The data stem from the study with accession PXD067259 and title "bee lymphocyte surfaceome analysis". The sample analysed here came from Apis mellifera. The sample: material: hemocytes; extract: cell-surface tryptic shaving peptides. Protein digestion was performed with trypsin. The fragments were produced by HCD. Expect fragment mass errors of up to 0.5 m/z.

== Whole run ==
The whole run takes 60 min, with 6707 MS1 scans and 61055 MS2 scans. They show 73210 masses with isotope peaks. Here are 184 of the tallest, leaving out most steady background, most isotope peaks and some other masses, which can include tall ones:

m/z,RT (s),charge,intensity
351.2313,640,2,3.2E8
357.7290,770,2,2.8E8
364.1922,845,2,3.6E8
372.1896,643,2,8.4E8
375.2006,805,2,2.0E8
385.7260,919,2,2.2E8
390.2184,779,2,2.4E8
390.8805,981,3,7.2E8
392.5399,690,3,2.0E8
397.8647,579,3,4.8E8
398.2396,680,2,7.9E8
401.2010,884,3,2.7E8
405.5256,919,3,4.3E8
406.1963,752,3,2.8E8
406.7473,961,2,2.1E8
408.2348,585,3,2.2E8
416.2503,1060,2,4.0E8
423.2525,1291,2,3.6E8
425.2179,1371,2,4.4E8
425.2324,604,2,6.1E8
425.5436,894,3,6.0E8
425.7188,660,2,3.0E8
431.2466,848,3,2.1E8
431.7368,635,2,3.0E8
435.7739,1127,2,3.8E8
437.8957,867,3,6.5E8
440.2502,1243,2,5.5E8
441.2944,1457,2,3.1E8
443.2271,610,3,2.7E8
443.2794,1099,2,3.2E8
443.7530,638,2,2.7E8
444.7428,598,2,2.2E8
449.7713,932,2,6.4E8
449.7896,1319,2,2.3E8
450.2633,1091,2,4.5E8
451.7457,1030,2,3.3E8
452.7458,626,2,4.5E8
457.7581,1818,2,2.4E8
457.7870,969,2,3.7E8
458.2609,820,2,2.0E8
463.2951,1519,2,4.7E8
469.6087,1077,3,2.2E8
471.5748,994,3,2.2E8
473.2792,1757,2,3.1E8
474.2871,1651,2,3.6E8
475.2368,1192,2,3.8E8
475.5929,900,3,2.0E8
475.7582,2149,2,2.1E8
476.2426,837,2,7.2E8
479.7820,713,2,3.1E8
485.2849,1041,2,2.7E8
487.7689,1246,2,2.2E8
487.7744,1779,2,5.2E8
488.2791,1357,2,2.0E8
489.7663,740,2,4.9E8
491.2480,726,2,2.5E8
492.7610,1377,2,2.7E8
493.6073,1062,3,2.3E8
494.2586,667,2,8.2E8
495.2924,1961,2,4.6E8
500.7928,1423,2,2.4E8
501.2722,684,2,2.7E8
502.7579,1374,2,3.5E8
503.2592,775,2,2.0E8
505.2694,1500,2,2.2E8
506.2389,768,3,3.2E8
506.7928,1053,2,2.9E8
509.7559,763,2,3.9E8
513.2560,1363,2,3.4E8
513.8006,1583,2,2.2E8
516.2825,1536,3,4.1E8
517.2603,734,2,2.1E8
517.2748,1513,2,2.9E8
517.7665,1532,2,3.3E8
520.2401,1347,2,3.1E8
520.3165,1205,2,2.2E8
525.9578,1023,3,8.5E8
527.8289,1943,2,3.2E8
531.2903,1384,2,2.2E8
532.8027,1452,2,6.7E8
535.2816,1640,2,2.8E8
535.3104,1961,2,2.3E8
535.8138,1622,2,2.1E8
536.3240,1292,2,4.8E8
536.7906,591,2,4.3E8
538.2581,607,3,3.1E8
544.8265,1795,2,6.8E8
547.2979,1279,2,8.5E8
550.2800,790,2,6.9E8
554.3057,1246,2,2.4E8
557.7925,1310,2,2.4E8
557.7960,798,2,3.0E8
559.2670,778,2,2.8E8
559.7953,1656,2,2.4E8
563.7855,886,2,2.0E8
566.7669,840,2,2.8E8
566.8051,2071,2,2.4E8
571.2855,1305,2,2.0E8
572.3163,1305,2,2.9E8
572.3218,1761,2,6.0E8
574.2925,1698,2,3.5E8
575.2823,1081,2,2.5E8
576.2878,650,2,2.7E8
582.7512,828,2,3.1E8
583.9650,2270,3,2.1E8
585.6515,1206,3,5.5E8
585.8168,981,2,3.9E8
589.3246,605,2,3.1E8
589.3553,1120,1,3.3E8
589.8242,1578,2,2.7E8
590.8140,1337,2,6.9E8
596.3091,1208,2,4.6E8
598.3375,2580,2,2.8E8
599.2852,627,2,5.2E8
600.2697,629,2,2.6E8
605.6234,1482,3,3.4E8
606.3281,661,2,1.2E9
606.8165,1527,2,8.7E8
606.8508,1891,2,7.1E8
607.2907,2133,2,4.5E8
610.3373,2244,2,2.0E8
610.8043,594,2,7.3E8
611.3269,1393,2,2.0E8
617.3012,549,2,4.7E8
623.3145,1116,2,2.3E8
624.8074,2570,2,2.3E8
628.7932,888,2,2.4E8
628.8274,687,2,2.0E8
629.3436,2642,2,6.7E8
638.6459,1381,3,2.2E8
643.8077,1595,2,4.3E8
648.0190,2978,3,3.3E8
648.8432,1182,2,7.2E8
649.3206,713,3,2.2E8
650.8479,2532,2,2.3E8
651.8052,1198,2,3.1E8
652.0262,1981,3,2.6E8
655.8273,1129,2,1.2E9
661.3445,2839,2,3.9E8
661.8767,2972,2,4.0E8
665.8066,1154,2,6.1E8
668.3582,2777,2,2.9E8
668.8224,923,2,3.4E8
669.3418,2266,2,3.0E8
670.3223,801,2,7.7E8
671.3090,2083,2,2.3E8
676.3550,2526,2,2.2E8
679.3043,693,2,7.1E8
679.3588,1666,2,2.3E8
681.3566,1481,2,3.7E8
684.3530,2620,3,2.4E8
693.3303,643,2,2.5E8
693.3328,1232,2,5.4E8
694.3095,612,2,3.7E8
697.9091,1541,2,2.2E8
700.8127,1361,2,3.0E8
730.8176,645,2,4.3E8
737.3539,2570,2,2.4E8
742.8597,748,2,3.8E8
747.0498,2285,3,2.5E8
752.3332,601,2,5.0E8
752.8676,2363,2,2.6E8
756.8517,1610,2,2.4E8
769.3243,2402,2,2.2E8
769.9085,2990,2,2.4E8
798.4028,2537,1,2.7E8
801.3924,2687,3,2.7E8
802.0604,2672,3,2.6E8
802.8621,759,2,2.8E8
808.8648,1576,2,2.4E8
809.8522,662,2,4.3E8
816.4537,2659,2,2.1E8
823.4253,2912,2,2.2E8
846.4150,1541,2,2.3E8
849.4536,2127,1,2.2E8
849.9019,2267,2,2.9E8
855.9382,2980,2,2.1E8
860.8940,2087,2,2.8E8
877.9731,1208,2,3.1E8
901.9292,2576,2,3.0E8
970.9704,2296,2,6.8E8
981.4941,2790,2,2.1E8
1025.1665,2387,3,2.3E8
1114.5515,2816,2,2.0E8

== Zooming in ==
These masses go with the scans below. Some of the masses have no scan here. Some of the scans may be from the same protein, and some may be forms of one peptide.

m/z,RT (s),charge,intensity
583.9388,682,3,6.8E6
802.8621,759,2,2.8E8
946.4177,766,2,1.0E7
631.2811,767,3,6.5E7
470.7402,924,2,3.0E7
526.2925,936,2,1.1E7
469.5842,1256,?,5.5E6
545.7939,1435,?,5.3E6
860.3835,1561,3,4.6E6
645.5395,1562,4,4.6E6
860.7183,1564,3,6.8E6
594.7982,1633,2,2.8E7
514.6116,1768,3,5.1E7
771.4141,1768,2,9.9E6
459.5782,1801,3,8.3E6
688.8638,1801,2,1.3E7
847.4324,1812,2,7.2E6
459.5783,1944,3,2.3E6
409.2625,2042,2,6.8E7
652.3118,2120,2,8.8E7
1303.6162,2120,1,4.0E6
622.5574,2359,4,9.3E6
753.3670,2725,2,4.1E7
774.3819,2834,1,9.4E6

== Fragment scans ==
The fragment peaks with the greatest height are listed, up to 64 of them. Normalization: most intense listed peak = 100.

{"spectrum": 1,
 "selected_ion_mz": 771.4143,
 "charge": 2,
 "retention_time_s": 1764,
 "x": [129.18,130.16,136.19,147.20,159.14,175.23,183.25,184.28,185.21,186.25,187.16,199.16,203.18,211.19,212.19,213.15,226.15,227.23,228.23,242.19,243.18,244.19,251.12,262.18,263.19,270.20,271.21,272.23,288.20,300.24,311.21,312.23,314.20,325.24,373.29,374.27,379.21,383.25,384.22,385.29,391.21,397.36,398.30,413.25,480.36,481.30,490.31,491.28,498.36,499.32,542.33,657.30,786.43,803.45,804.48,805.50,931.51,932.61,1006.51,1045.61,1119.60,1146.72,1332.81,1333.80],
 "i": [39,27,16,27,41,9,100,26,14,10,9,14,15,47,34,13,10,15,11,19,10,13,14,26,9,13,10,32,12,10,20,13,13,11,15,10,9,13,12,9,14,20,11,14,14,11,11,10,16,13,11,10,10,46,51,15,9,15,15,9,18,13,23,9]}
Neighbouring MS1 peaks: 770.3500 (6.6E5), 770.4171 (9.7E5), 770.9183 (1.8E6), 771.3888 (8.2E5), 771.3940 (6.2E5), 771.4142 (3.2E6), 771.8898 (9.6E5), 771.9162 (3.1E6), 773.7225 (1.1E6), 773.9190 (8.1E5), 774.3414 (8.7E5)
Sequence: PIWTLKPSEVEDK
Confidence: 99%
Labelled peaks:
183.25 a2
211.19 b2
803.45 y7
159.14 imm. W
129.18 y1-H2O
147.20 y1
262.18 y2
397.36 b3
498.36 b4
391.21 y3
480.36 b4-H2O
244.19 y2-H2O
490.31 y4
786.43 y7-NH3
379.21 b3-H2O
931.51 y8

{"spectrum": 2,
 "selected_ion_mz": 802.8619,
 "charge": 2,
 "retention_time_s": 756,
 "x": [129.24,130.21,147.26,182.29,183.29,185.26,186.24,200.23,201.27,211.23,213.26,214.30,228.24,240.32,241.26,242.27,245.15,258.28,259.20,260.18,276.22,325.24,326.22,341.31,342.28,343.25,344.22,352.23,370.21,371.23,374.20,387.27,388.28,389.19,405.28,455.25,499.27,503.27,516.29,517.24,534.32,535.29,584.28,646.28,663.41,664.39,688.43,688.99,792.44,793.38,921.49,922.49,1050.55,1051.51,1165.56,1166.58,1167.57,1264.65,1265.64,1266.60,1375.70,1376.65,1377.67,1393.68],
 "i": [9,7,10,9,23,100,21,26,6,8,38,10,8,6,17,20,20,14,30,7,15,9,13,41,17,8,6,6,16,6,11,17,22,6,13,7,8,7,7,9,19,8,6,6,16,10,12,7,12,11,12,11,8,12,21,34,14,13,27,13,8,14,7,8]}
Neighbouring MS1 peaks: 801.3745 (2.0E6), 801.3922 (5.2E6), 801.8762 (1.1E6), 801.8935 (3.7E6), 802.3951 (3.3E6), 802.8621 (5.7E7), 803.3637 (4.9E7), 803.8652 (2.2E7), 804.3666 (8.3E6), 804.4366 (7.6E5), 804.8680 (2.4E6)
Sequence: VIQVDEEEEEEEK
Confidence: 99%
Labelled peaks:
185.26 a2
341.31 b3
213.26 b2
259.20 y2-NH3
388.28 y3-NH3
1165.56 y9
534.32 y4
387.27 y3-H2O
663.41 y5
276.22 y2
258.28 y2-H2O
1264.65 y10
405.28 y3
792.44 y6
921.49 y7
147.26 y1
129.24 y1-H2O
535.29 y4 isotope
1050.55 y8
1375.70 y11-NH3
516.29 y4-H2O
389.19 y3-NH3 isotope
646.28 y5-NH3

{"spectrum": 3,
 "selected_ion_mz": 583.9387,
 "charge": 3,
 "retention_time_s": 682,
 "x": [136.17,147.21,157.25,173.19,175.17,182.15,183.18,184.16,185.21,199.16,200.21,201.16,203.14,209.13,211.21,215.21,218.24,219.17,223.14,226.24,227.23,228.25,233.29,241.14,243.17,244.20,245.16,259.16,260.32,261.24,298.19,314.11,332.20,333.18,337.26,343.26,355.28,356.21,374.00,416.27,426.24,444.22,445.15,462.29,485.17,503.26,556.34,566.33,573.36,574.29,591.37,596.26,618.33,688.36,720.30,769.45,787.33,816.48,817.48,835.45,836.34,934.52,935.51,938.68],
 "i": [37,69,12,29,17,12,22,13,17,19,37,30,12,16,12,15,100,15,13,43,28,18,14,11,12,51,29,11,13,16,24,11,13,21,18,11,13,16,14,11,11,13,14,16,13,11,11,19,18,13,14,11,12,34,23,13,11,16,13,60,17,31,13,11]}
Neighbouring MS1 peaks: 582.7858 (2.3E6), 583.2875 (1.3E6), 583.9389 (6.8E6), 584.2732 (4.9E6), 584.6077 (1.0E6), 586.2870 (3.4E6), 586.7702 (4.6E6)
Sequence: KDSIEDKVDEEEDAK
Confidence: 99%
Labelled peaks:
218.24 y2
147.21 y1
835.45 y7
244.20 b2
226.24 b2-H2O
200.21 y2-H2O
688.36 b6
934.52 y8
720.30 y6
333.18 y3
573.36 b5
836.34 y7 isotope
462.29 y4
816.48 b7
591.37 y5
935.51 y8 isotope
444.22 b4 or y4-H2O
556.34 b5-NH3
416.27 a4

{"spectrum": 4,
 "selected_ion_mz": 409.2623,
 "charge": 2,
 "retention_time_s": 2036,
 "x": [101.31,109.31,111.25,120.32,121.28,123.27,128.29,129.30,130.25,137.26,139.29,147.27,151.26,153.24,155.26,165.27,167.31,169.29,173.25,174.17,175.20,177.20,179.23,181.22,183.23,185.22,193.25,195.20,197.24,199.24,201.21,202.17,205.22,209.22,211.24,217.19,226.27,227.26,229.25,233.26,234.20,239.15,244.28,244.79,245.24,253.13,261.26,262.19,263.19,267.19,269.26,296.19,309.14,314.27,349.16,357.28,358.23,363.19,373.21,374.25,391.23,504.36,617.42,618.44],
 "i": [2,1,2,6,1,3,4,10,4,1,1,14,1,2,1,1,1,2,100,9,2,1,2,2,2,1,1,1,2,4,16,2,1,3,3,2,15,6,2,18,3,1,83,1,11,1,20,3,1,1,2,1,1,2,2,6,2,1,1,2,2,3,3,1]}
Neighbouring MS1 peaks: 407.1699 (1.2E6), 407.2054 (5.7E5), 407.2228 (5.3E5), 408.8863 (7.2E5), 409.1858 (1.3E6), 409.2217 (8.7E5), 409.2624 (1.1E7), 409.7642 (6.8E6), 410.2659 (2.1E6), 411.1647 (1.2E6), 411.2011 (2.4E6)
Sequence: SLLFIPK
Confidence: 99%
Labelled peaks:
173.25 a2
244.28 y2
201.21 b2
226.27 y2-H2O
147.27 y1
129.30 y1-H2O
357.28 y3
617.42 y5
504.36 y4
314.27 b3
183.23 b2-H2O
358.23 y3 isotope
618.44 y5 isotope

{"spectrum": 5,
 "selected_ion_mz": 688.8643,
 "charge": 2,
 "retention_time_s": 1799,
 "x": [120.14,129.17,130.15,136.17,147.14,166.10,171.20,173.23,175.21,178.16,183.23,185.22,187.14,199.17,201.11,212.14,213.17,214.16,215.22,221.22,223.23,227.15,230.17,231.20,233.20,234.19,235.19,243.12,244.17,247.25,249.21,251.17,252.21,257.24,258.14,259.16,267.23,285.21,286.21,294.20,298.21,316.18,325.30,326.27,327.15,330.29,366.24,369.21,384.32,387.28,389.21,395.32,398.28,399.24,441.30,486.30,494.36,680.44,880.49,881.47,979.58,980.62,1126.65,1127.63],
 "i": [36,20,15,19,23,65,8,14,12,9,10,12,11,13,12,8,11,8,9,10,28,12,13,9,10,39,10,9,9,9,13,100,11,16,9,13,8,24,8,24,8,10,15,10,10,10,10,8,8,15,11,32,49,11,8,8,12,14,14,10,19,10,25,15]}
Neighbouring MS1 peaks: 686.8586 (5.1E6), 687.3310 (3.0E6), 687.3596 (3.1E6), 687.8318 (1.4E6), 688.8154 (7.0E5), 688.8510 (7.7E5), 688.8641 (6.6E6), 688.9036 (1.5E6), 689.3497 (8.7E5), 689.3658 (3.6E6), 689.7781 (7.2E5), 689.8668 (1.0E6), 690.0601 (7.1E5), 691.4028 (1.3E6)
Sequence: IHFVAEGEVTFK
Confidence: 99%
Labelled peaks:
251.17 b2
398.28 b3
120.14 imm. F
395.32 y3
223.23 a2
1126.65 y10
294.20 y2
147.14 y1
129.17 y1-H2O
979.58 y9
1127.63 y10 isotope
680.44 y6
880.49 y8
494.36 y4
399.24 b3 isotope
233.20 b2-H2O
980.62 y9 isotope

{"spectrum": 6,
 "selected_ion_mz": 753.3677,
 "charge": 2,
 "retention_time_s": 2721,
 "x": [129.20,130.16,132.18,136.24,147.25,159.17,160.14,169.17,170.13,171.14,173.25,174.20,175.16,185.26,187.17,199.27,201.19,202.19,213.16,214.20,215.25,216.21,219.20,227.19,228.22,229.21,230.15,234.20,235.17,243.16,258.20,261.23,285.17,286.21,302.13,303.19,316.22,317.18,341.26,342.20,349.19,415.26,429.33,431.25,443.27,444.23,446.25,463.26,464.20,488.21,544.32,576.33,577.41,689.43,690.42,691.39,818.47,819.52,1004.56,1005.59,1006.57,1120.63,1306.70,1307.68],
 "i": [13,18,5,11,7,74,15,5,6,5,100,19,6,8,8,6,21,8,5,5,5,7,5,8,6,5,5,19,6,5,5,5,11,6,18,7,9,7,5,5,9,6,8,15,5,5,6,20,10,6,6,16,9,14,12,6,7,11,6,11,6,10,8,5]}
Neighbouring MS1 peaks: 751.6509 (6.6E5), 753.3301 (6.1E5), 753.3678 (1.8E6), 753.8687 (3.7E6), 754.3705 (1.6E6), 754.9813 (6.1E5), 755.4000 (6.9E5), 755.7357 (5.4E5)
Sequence: TVWDWELLNDSK
Confidence: 99%
Labelled peaks:
173.25 a2
159.17 imm. W
201.19 b2
463.26 y4
234.20 y2
130.16 y1-NH3
576.33 y5
689.43 y6
129.20 y1-H2O
349.19 y3
818.47 y7
147.25 y1
216.21 y2-H2O
446.25 y4-NH3
1004.56 y8

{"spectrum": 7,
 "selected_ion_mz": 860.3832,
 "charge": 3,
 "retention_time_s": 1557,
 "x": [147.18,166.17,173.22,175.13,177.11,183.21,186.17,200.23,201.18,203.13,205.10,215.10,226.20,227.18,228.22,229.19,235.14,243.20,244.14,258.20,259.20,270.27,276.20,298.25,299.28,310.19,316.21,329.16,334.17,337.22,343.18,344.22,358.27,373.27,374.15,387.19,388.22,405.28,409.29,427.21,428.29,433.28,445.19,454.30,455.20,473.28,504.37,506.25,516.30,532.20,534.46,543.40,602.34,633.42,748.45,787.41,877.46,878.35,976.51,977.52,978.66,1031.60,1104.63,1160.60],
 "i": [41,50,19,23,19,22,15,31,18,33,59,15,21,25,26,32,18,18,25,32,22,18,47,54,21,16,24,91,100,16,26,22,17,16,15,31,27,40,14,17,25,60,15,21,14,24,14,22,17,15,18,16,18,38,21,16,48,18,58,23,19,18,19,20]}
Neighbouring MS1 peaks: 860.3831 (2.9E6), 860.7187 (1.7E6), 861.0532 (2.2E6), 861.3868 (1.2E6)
Sequence: DSIEDKVDEEEDAKVEDVEEEK
Confidence: 99%
Labelled peaks:
976.51 y8
298.25 b3-H2O
877.46 y7
276.20 y2
147.18 y1
405.28 y3
633.42 y5
203.13 b2
258.20 y2-H2O
316.21 b3
175.13 a2
977.52 y8 isotope
748.45 y6
1160.60 b10
1104.63 y9
878.35 y7 isotope
1031.60 b9
516.30 y4-H2O or b9^2+
427.21 b4-H2O
787.41 b7
445.19 b4

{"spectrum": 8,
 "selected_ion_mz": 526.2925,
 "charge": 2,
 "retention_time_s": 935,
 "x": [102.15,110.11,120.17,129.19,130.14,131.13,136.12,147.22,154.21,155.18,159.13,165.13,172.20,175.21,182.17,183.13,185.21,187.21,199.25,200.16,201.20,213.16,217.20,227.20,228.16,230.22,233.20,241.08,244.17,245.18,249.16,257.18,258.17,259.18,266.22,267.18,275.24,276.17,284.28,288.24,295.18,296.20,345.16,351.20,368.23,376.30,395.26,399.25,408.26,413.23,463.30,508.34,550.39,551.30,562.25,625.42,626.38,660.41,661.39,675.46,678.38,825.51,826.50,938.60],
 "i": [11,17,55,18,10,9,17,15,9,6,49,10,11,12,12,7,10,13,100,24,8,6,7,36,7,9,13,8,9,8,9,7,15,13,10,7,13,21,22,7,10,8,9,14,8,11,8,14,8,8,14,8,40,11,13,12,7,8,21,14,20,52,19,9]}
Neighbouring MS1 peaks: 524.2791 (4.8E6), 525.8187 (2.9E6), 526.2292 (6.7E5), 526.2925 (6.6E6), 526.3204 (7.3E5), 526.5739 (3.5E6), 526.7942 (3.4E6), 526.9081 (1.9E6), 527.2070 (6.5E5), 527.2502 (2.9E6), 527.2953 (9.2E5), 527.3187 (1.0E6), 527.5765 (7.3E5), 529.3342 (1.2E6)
Sequence: LLFQSSTQK
Confidence: 99%
Labelled peaks:
199.25 a2
120.17 imm. F
825.51 y7
550.39 y5
227.20 b2
661.39 y6-NH3
678.38 y6
826.50 y7 isotope
129.19 y1-H2O
258.17 y2-NH3
147.22 y1
463.30 y4
275.24 y2
376.30 y3
551.30 y5 isotope
938.60 y8
660.41 y6-H2O
413.23 y7^2+
257.18 y2-H2O

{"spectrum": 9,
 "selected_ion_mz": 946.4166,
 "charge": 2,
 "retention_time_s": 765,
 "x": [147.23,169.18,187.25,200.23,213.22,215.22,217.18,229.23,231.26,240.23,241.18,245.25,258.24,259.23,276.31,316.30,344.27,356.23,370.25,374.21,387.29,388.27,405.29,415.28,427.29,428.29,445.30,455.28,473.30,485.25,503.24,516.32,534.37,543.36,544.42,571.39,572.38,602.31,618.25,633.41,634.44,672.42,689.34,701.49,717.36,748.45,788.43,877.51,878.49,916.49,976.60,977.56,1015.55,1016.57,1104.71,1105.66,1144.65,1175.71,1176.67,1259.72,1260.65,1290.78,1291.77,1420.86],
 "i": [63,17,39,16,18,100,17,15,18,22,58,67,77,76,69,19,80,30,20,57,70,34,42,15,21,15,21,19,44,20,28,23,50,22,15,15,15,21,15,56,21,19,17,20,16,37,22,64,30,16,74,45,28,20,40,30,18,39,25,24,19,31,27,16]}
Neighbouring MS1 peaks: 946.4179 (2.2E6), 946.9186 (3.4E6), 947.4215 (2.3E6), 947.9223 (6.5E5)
Relative to scan 7, this peptide measures about 687.31 Da lighter. Shared peaks include scan 7's y1, y2, y3, y5, y6, y7, y8 and y9. Moved by the same mass: that scan's b9 to 344.27 (b3 here), b10 to 473.30 (b4 here).
Sequence: VDEEEDAKVEDVEEEK
Confidence: 99%
Labelled peaks:
215.22 b2
344.27 b3
258.24 y2-H2O
976.60 y8
387.29 y3-H2O
276.31 y2
877.51 y7
147.23 y1
633.41 y5
534.37 y4
977.56 y8 isotope
473.30 b4
405.29 y3
1104.71 y9
1175.71 y10
187.25 a2
748.45 y6
1290.78 y11
878.49 y7 isotope
1105.66 y9 isotope
1015.55 b9
1291.77 y11 isotope
1176.67 y10 isotope
1259.72 b11
516.32 y4-H2O
788.43 b7
602.31 b5
445.30 a4
634.44 y5 isotope
1016.57 b9 isotope
701.49 y12-H2O^2+
455.28 b4-H2O
316.30 a3
1260.65 b11 isotope
1144.65 b10
689.34 a6
717.36 b6
916.49 b8

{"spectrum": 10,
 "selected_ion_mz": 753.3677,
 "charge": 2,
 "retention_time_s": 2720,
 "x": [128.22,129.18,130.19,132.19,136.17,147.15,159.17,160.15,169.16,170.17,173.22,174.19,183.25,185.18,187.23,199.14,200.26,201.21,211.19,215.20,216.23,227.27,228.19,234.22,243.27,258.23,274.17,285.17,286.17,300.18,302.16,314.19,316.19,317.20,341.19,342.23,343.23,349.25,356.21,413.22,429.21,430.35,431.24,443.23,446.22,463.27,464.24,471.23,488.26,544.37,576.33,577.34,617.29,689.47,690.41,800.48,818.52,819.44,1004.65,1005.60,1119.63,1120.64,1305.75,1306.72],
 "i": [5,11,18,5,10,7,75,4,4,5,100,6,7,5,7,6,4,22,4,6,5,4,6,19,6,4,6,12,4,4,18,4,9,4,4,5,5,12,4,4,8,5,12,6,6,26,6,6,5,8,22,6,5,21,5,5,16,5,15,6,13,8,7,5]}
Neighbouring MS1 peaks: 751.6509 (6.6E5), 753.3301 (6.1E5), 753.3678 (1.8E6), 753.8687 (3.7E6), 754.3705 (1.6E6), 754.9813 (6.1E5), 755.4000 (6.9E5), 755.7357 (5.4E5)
Same precursor as scan 6 and at about the same time. Shared peaks include scan 6's y1, y2, y3, y4, y5, y6, y7 and y8.
Sequence: TVWDWELLNDSK
Confidence: 99%
Labelled peaks:
173.22 a2
159.17 imm. W
463.27 y4
201.21 b2
576.33 y5
689.47 y6
234.22 y2
130.19 y1-NH3
818.52 y7
1004.65 y8
1119.63 y9
349.25 y3
129.18 y1-H2O
1120.64 y9 isotope
1305.75 y10
147.15 y1
183.25 b2-H2O
1005.60 y8 isotope
577.34 y5 isotope
446.22 y4-NH3
464.24 y4 isotope
690.41 y6 isotope
1306.72 y10 isotope
819.44 y7 isotope
800.48 y7-H2O

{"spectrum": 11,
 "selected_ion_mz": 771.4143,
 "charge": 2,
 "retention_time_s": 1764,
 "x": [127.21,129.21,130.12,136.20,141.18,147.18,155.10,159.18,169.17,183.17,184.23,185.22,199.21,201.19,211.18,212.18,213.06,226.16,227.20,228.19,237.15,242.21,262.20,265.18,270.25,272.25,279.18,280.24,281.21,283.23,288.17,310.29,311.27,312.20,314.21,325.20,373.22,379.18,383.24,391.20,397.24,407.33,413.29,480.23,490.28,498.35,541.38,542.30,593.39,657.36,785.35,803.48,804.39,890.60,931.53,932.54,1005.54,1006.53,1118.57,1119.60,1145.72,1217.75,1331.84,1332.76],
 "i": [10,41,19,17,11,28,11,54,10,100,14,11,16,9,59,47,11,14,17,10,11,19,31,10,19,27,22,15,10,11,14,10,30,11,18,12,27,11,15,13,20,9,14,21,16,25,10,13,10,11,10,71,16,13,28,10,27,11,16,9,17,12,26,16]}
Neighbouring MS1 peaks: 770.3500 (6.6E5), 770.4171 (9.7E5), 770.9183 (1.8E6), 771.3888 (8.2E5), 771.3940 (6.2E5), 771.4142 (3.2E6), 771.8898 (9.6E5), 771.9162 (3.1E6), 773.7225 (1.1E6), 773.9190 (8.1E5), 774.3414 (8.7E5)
Same precursor as scan 1 and at about the same time. The peaks in common include that scan's b3, b4, y1, y2, y3, y4, y7 and y8.
Sequence: PIWTLKPSEVEDK
Confidence: 99%
Labelled peaks:
183.17 a2
803.48 y7
211.18 b2
159.18 imm. W
129.21 y1-H2O
262.20 y2
931.53 y8
147.18 y1
373.22 y3-H2O
1331.84 y11
498.35 b4
480.23 b4-H2O
397.24 b3
1145.72 y10
804.39 y7 isotope
1332.76 y11 isotope
490.28 y4
391.20 y3
379.18 b3-H2O
932.54 y8 isotope
593.39 b5-H2O

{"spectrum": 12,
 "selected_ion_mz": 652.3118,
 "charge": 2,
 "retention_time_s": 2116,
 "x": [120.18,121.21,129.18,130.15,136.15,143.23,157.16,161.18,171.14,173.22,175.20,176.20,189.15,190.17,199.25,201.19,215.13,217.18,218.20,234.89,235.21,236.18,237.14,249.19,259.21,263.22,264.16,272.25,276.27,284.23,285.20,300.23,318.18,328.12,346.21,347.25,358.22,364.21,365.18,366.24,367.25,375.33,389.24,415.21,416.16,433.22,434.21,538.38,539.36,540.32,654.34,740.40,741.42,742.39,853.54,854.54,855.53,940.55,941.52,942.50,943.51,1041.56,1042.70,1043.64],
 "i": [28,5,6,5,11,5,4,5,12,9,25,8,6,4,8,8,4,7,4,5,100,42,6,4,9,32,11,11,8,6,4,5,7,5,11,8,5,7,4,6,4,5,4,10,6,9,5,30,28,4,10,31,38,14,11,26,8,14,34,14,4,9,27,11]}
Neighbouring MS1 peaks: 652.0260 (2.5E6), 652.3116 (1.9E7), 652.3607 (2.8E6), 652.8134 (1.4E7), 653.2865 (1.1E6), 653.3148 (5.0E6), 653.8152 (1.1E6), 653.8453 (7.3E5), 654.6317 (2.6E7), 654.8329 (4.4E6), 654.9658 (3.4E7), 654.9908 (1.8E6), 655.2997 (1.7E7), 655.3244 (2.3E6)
Sequence: DFTSLSDYVTR
Confidence: 99%
Labelled peaks:
235.21 a2
263.22 b2
740.40 y6
538.38 y4
120.18 imm. F
175.20 y1
940.55 y8
346.21 b3-H2O
853.54 y7
136.15 imm. Y
1041.56 y9
433.22 b4-H2O
259.21 y2-NH3
276.27 y2
364.21 b3
375.33 y3
358.22 y3-NH3
157.16 y1-H2O

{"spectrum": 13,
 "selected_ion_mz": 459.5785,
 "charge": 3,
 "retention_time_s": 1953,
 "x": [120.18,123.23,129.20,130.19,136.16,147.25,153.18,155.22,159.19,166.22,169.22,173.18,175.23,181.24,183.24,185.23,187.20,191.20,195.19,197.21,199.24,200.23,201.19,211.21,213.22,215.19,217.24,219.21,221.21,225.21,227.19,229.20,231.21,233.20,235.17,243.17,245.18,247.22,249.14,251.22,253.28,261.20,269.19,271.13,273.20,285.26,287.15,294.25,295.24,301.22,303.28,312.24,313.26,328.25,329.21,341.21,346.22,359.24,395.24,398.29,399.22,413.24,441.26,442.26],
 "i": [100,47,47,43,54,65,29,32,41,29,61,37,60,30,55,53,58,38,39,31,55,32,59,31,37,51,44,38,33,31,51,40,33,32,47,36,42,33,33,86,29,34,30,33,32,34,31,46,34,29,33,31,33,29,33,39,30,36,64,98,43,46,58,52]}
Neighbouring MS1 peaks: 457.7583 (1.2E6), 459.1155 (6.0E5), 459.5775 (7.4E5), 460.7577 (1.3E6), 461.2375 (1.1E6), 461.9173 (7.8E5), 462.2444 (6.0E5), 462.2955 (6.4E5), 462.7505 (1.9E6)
Same neutral mass as scan 5, at another charge, but 3 min later. The peaks in common include scan 5's b2, b3, y1, y2 and y3.
Sequence: IHFVAEGEVTFK
Confidence: 99%
Labelled peaks:
120.18 imm. F
398.29 b3
251.22 b2
147.25 y1
395.24 y3
294.25 y2

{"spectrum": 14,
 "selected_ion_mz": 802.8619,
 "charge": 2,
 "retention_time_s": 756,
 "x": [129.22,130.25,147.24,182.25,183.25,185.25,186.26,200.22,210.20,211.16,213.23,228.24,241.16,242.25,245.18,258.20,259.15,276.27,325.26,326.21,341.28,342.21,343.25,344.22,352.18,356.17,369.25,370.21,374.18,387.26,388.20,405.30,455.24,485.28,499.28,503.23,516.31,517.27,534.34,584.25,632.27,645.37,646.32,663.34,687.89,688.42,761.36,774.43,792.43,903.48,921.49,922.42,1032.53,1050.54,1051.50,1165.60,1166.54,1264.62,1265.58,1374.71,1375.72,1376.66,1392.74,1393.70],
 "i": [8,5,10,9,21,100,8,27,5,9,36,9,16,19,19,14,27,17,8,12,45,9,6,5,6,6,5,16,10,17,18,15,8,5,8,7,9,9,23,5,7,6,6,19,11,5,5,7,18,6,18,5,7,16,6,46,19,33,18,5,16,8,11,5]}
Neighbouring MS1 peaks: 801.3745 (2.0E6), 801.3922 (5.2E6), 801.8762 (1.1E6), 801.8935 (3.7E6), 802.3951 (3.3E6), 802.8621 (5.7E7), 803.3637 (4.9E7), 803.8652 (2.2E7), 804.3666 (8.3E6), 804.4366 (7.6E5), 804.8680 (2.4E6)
The same precursor as scan 2 and at about the same time. Shared peaks include scan 2's y3, y4, y5, y6, y7, y8, y9 and y10.
Sequence: VIQVDEEEEEEEK
Confidence: 99%
Labelled peaks:
185.25 a2
1165.60 y9
341.28 b3
213.23 b2
1264.62 y10
259.15 y2-NH3
534.34 y4
1166.54 y9 isotope
663.34 y5
792.43 y6
921.49 y7
1265.58 y10 isotope
276.27 y2
387.26 y3-H2O
1375.72 y11-NH3
1050.54 y8
405.30 y3
258.20 y2-H2O
687.89 y11-H2O^2+
1392.74 y11
147.24 y1
516.31 y4-H2O
129.22 y1-H2O
1376.66 y11-NH3 isotope
774.43 y6-H2O
1032.53 y8-H2O
645.37 y5-H2O
903.48 y7-H2O
1051.50 y8 isotope
922.42 y7 isotope
1374.71 y11-H2O
1393.70 y11 isotope

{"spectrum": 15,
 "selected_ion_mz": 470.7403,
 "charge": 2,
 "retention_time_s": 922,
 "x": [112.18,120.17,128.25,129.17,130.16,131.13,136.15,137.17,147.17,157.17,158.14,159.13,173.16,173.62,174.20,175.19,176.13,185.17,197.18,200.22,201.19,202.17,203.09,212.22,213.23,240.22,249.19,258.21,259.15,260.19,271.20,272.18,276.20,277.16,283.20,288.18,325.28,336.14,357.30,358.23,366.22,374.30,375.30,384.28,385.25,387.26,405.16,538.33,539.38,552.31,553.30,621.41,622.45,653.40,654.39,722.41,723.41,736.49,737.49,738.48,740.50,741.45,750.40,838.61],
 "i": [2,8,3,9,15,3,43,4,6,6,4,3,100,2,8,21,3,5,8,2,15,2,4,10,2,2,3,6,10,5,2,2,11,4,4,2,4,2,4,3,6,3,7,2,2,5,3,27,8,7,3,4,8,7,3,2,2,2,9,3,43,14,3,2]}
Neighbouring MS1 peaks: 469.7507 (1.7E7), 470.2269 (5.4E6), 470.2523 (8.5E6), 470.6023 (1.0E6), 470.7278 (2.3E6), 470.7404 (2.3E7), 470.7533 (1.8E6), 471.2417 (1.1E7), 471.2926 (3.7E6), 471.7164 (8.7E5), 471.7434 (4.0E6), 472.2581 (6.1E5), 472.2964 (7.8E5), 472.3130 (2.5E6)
Compared with scan 12, this peptide measures about 363.14 Da lighter. Shared peaks include that scan's y1, y2, y3, y4 and y6.
Sequence: SLSDYVTR
Confidence: 99%
Labelled peaks:
173.16 a2
740.50 y6
136.15 imm. Y
538.33 y4
175.19 y1
201.19 b2
741.45 y6 isotope
276.20 y2
259.15 y2-NH3
539.38 y4 isotope
653.40 y5
375.30 y3
157.17 y1-H2O
258.21 y2-H2O
357.30 y3-H2O
654.39 y5 isotope
288.18 b3
385.25 b4-H2O
722.41 y6-H2O

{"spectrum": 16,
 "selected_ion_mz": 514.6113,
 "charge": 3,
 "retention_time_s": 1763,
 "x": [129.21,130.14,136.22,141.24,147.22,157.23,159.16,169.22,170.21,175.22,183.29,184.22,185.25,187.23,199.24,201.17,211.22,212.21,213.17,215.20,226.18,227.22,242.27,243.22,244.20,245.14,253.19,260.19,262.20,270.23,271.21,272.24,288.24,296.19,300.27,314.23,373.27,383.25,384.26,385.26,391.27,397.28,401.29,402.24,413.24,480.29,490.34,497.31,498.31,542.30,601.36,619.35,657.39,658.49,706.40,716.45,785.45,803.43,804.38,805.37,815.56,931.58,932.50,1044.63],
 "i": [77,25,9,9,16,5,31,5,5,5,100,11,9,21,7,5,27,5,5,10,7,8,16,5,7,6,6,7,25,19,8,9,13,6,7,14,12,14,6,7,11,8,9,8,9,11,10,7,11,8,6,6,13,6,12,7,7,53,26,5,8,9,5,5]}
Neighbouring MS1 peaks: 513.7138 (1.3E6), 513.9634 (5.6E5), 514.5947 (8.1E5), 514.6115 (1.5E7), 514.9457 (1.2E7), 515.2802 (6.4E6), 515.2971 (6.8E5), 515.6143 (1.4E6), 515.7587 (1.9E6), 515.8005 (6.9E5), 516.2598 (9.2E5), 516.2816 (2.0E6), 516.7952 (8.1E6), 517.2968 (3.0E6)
The same neutral mass as scan 1, in a different charge state and at about the same time. The peaks in common include that scan's b3, b4, y1, y2, y3, y4, y7 and y8.
Sequence: PIWTLKPSEVEDK
Confidence: 99%
Labelled peaks:
183.29 a2
129.21 y1-H2O
803.43 y7
159.16 imm. W
211.22 b2
804.38 y7 isotope
262.20 y2
147.22 y1
657.39 y11-H2O^2+
373.27 y3-H2O
706.40 y6
391.27 y3
480.29 b4-H2O
498.31 b4
490.34 y4
931.58 y8
397.28 b3
785.45 y7-H2O
244.20 y2-H2O
601.36 y5-H2O
619.35 y5
1044.63 y9
932.50 y8 isotope

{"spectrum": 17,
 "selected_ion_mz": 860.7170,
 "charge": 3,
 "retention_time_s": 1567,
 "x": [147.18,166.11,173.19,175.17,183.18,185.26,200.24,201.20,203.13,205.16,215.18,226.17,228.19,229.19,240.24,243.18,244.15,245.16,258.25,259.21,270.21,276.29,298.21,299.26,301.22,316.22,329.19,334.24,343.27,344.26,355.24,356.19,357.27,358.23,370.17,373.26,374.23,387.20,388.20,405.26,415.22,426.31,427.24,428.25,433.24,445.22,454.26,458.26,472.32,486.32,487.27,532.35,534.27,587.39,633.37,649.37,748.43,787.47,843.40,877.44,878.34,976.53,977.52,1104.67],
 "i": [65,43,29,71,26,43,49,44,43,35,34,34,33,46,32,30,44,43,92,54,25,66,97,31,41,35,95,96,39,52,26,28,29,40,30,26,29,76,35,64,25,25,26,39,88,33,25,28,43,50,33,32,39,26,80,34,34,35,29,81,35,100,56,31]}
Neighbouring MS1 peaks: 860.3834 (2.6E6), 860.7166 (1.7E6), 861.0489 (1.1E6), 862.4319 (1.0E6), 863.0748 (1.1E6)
Sequence: DSIEDKVDEEEDAKVEDVEEEK as its M+1 isotope
Confidence: 99%
Labelled peaks:
976.53 y8
298.21 b3-H2O
877.44 y7
633.37 y5
175.17 a2
276.29 y2
147.18 y1
405.26 y3
977.52 y8 isotope
203.13 b2
534.27 y4
878.34 y7 isotope
316.22 b3
787.47 b7
748.43 y6
445.22 b4
1104.67 y9
427.24 b4-H2O

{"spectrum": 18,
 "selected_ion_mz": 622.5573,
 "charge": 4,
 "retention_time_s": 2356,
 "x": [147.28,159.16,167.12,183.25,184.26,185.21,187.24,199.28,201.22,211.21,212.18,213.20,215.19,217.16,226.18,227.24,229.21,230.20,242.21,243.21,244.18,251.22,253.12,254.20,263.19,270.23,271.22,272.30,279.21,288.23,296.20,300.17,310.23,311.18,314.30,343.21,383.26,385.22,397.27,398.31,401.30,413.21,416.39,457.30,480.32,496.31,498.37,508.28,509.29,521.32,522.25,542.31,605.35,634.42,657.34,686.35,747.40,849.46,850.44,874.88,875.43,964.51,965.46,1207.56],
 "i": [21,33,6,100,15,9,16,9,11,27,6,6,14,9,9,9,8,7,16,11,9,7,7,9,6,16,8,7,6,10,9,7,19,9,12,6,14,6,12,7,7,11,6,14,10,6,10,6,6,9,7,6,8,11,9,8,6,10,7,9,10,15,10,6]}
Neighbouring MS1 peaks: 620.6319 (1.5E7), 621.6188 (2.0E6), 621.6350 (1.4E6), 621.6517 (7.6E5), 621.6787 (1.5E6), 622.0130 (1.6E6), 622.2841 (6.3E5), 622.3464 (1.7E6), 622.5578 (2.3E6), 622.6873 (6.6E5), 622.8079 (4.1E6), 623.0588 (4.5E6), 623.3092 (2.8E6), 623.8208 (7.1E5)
Compared with scan 1, this peptide measures about 945.39 Da heavier. The peaks in common include that scan's b2, b3, b4 and y1. Moved by the same mass: that scan's y2 to 1207.56 (y9 here).
Sequence: PIWTLKPSEVEDKDYNDFYK
Confidence: 99%
Labelled peaks:
183.25 a2
159.16 imm. W
211.21 b2
147.28 y1
310.23 y2
964.51 y7
457.30 y3
397.27 b3
849.46 y6
498.37 b4
480.32 b4-H2O
965.46 y7 isotope
874.88 y14^2+
686.35 y5
229.21 y3^2+
850.44 y6 isotope
1207.56 y9

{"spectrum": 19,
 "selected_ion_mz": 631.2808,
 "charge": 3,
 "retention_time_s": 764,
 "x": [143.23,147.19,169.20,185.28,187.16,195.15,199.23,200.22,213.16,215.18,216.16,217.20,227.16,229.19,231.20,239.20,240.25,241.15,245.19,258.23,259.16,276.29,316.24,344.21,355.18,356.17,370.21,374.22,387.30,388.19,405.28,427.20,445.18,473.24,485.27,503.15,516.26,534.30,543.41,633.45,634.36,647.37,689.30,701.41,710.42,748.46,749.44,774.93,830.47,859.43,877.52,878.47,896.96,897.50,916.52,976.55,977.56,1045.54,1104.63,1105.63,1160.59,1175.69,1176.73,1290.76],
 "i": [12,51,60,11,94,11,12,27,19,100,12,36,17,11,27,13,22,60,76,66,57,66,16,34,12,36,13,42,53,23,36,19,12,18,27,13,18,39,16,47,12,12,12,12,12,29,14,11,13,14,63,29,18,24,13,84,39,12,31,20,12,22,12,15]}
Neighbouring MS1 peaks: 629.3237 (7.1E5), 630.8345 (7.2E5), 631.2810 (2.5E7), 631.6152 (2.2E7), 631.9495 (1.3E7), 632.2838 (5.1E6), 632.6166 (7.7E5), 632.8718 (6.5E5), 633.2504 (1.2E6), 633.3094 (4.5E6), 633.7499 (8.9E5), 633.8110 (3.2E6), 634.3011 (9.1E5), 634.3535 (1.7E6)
The same neutral mass as scan 9, at another charge and at about the same time. Shared peaks include scan 9's y4, y5, y6, y7, y8, y9, y10 and y11.
Sequence: VDEEEDAKVEDVEEEK
Confidence: 99%
Labelled peaks:
215.18 b2
187.16 a2
976.55 y8
258.23 y2-H2O
276.29 y2
877.52 y7
147.19 y1
633.45 y5
977.56 y8 isotope
534.30 y4
405.28 y3
344.21 b3
1104.63 y9
748.46 y6
878.47 y7 isotope
1175.69 y10
1105.63 y9 isotope
896.96 y15^2+
473.24 b4
516.26 y4-H2O
316.24 a3
1290.76 y11
749.44 y6 isotope
859.43 y7-H2O
830.47 y14-H2O^2+
916.52 b8
701.41 y12-H2O^2+
1176.73 y10 isotope
710.42 y12^2+
689.30 a6
634.36 y5 isotope
774.93 y13^2+

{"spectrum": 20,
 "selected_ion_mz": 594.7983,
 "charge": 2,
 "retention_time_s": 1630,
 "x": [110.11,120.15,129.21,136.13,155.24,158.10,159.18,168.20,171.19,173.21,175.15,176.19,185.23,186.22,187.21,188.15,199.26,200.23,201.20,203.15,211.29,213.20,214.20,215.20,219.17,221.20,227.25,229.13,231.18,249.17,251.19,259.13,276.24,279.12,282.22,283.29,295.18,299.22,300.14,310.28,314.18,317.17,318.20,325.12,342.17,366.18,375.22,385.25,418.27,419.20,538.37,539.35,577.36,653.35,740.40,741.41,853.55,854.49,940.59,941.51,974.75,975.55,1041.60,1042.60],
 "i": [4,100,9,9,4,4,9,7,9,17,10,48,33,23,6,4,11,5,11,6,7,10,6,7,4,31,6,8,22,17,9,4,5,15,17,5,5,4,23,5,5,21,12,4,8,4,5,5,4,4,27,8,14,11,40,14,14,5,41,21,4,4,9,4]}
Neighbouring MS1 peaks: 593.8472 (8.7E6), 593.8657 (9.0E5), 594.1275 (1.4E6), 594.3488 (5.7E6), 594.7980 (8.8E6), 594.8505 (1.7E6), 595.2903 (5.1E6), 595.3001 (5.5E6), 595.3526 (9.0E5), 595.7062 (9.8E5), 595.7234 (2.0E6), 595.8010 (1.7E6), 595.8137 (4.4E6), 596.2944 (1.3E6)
Against scan 12, the neutral mass is about 115.03 Da lighter. Recurring here: that scan's y1, y2, y3, y4, y6, y7, y8 and y9. Shifted by that mass: that scan's b3 to 249.17 (b2 here).
Sequence: FTSLSDYVTR
Confidence: 99%
Labelled peaks:
940.59 y8
740.40 y6
221.20 a2
538.37 y4
231.18 b2-H2O
941.51 y8 isotope
249.17 b2
853.55 y7
741.41 y6 isotope
653.35 y5
175.15 y1
1041.60 y9
136.13 imm. Y
539.35 y4 isotope
854.49 y7 isotope
375.22 y3
276.24 y2
1042.60 y9 isotope
418.27 y7-H2O^2+
259.13 y2-NH3
158.10 y1-NH3

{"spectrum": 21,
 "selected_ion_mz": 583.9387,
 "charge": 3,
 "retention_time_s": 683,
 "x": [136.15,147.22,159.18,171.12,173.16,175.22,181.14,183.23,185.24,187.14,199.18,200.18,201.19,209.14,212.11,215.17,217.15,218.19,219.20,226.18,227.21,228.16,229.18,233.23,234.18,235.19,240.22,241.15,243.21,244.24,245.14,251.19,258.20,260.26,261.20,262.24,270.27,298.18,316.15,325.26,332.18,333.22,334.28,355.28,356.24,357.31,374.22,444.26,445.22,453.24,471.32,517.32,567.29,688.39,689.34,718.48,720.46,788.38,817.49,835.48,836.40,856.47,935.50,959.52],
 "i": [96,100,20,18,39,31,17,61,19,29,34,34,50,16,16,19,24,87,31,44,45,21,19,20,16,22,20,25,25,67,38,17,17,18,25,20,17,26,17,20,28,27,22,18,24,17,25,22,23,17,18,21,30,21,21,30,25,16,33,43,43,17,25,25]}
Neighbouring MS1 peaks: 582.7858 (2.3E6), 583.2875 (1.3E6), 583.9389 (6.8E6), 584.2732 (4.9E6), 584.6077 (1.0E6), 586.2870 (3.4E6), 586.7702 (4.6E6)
The same precursor as scan 3 and at about the same time. The peaks in common include scan 3's b2, b6, y1, y2, y6 and y7.
Sequence: KDSIEDKVDEEEDAK
Confidence: 99%
Labelled peaks:
147.22 y1
218.19 y2
244.24 b2
227.21 b2-NH3
226.18 b2-H2O
835.48 y7
200.18 y2-H2O
720.46 y6
444.26 b4 or y4-H2O
688.39 b6
355.28 y9^3+

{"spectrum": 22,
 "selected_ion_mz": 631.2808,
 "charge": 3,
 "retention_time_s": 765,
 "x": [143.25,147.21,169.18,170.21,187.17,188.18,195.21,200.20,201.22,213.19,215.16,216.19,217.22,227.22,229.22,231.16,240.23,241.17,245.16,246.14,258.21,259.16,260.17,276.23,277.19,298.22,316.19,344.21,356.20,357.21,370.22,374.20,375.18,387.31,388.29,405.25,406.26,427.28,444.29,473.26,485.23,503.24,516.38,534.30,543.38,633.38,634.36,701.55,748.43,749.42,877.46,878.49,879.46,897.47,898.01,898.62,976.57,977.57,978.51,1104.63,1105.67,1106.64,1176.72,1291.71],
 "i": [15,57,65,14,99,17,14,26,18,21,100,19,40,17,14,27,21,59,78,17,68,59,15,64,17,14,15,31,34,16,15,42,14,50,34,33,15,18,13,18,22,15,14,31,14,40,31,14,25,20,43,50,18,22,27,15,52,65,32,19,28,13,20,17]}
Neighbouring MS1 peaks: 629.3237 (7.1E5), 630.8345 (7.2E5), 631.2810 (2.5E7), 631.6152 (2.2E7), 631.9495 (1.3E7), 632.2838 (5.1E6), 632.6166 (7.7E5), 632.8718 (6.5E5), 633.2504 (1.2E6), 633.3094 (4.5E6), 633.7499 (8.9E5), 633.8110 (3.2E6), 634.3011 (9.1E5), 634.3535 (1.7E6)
Same precursor as scan 19 and at about the same time. The peaks in common include scan 19's y2, y3, y4, y5, y6, y7, y8 and y9.
Sequence: VDEEEDAKVEDVEEEK
Confidence: 99%
Labelled peaks:
215.16 b2
187.17 a2
276.23 y2
147.21 y1
976.57 y8
877.46 y7
633.38 y5
405.25 y3
534.30 y4
344.21 b3
748.43 y6
1104.63 y9
473.26 b4
316.19 a3
701.55 y12-H2O^2+
516.38 y4-H2O

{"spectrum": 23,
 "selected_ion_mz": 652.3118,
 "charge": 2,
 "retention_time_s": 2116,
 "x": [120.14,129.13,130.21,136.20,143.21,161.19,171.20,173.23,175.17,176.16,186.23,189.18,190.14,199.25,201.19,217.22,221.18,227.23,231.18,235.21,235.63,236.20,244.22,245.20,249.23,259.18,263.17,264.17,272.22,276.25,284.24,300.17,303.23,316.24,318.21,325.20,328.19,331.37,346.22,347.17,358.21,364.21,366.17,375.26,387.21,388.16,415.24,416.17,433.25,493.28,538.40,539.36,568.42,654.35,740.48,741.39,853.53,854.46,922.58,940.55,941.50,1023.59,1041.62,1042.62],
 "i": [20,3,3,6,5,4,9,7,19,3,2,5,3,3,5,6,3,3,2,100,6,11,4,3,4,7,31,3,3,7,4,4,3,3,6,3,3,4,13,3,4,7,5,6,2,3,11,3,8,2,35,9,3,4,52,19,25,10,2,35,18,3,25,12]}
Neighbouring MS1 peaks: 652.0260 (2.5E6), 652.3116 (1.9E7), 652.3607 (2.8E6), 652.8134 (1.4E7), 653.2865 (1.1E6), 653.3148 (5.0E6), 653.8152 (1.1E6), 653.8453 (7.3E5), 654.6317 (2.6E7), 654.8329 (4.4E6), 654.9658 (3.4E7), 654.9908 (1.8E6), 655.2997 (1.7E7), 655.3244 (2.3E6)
The same precursor as scan 12 and at about the same time. The peaks in common include that scan's y1, y2, y3, y4, y6, y7, y8 and y9.
Sequence: DFTSLSDYVTR
Confidence: 99%
Labelled peaks:
235.21 a2
740.48 y6
538.40 y4
940.55 y8
263.17 b2
853.53 y7
1041.62 y9
120.14 imm. F
175.17 y1
741.39 y6 isotope
941.50 y8 isotope
346.22 b3-H2O
1042.62 y9 isotope
854.46 y7 isotope
539.36 y4 isotope
433.25 b4-H2O
364.21 b3
276.25 y2
259.18 y2-NH3
375.26 y3
136.20 imm. Y
358.21 y3-NH3
1023.59 y9-H2O
922.58 y8-H2O

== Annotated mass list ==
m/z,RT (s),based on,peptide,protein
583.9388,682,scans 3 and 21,KDSIEDKVDEEEDAK,Heat shock protein 83 (A0A7M7R608)
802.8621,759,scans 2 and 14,VIQVDEEEEEEEK,Heat shock protein 83 (A0A7M7R608)
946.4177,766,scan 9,VDEEEDAKVEDVEEEK,Heat shock protein 83 (A0A7M7R608)
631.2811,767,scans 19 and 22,VDEEEDAKVEDVEEEK,Heat shock protein 83 (A0A7M7R608)
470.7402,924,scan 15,SLSDYVTR,Heat shock protein 83 (A0A7M7R608)
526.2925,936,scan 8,LLFQSSTQK,Heat shock protein 83 (A0A7M7R608)
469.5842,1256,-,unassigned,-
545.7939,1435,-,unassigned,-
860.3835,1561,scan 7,DSIEDKVDEEEDAKVEDVEEEK,Heat shock protein 83 (A0A7M7R608)
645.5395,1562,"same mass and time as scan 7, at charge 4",DSIEDKVDEEEDAKVEDVEEEK,Heat shock protein 83 (A0A7M7R608)
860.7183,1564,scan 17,DSIEDKVDEEEDAKVEDVEEEK as its M+1 isotope,Heat shock protein 83 (A0A7M7R608)
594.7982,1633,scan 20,FTSLSDYVTR,Heat shock protein 83 (A0A7M7R608)
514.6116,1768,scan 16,PIWTLKPSEVEDK,Heat shock protein 83 (A0A7M7R608)
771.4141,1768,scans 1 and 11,PIWTLKPSEVEDK,Heat shock protein 83 (A0A7M7R608)
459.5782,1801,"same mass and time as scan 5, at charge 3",IHFVAEGEVTFK,Heat shock protein 83 (A0A7M7R608)
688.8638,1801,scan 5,IHFVAEGEVTFK,Heat shock protein 83 (A0A7M7R608)
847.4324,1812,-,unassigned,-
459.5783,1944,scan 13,IHFVAEGEVTFK,Heat shock protein 83 (A0A7M7R608)
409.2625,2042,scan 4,SLLFIPK,Heat shock protein 83 (A0A7M7R608)
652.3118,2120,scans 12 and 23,DFTSLSDYVTR,Heat shock protein 83 (A0A7M7R608)
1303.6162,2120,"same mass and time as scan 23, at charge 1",DFTSLSDYVTR,Heat shock protein 83 (A0A7M7R608)
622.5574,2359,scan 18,PIWTLKPSEVEDKDYNDFYK,Heat shock protein 83 (A0A7M7R608)
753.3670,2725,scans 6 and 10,TVWDWELLNDSK,Heat shock protein 83 (A0A7M7R608)
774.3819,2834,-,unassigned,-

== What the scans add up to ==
- Scans 1, 2, 3, 4, 5, 6, 7, 8, 9, 10, 11, 12, 13, 14, 15, 16, 17, 18, 19, 20, 21, 22 and 23: 13 peptides of Heat shock protein 83 (412150, A0A7M7R608). These scans cover residues 285-297, 307-329, 337-368, 381-399 and 516-535 of its 798 residues.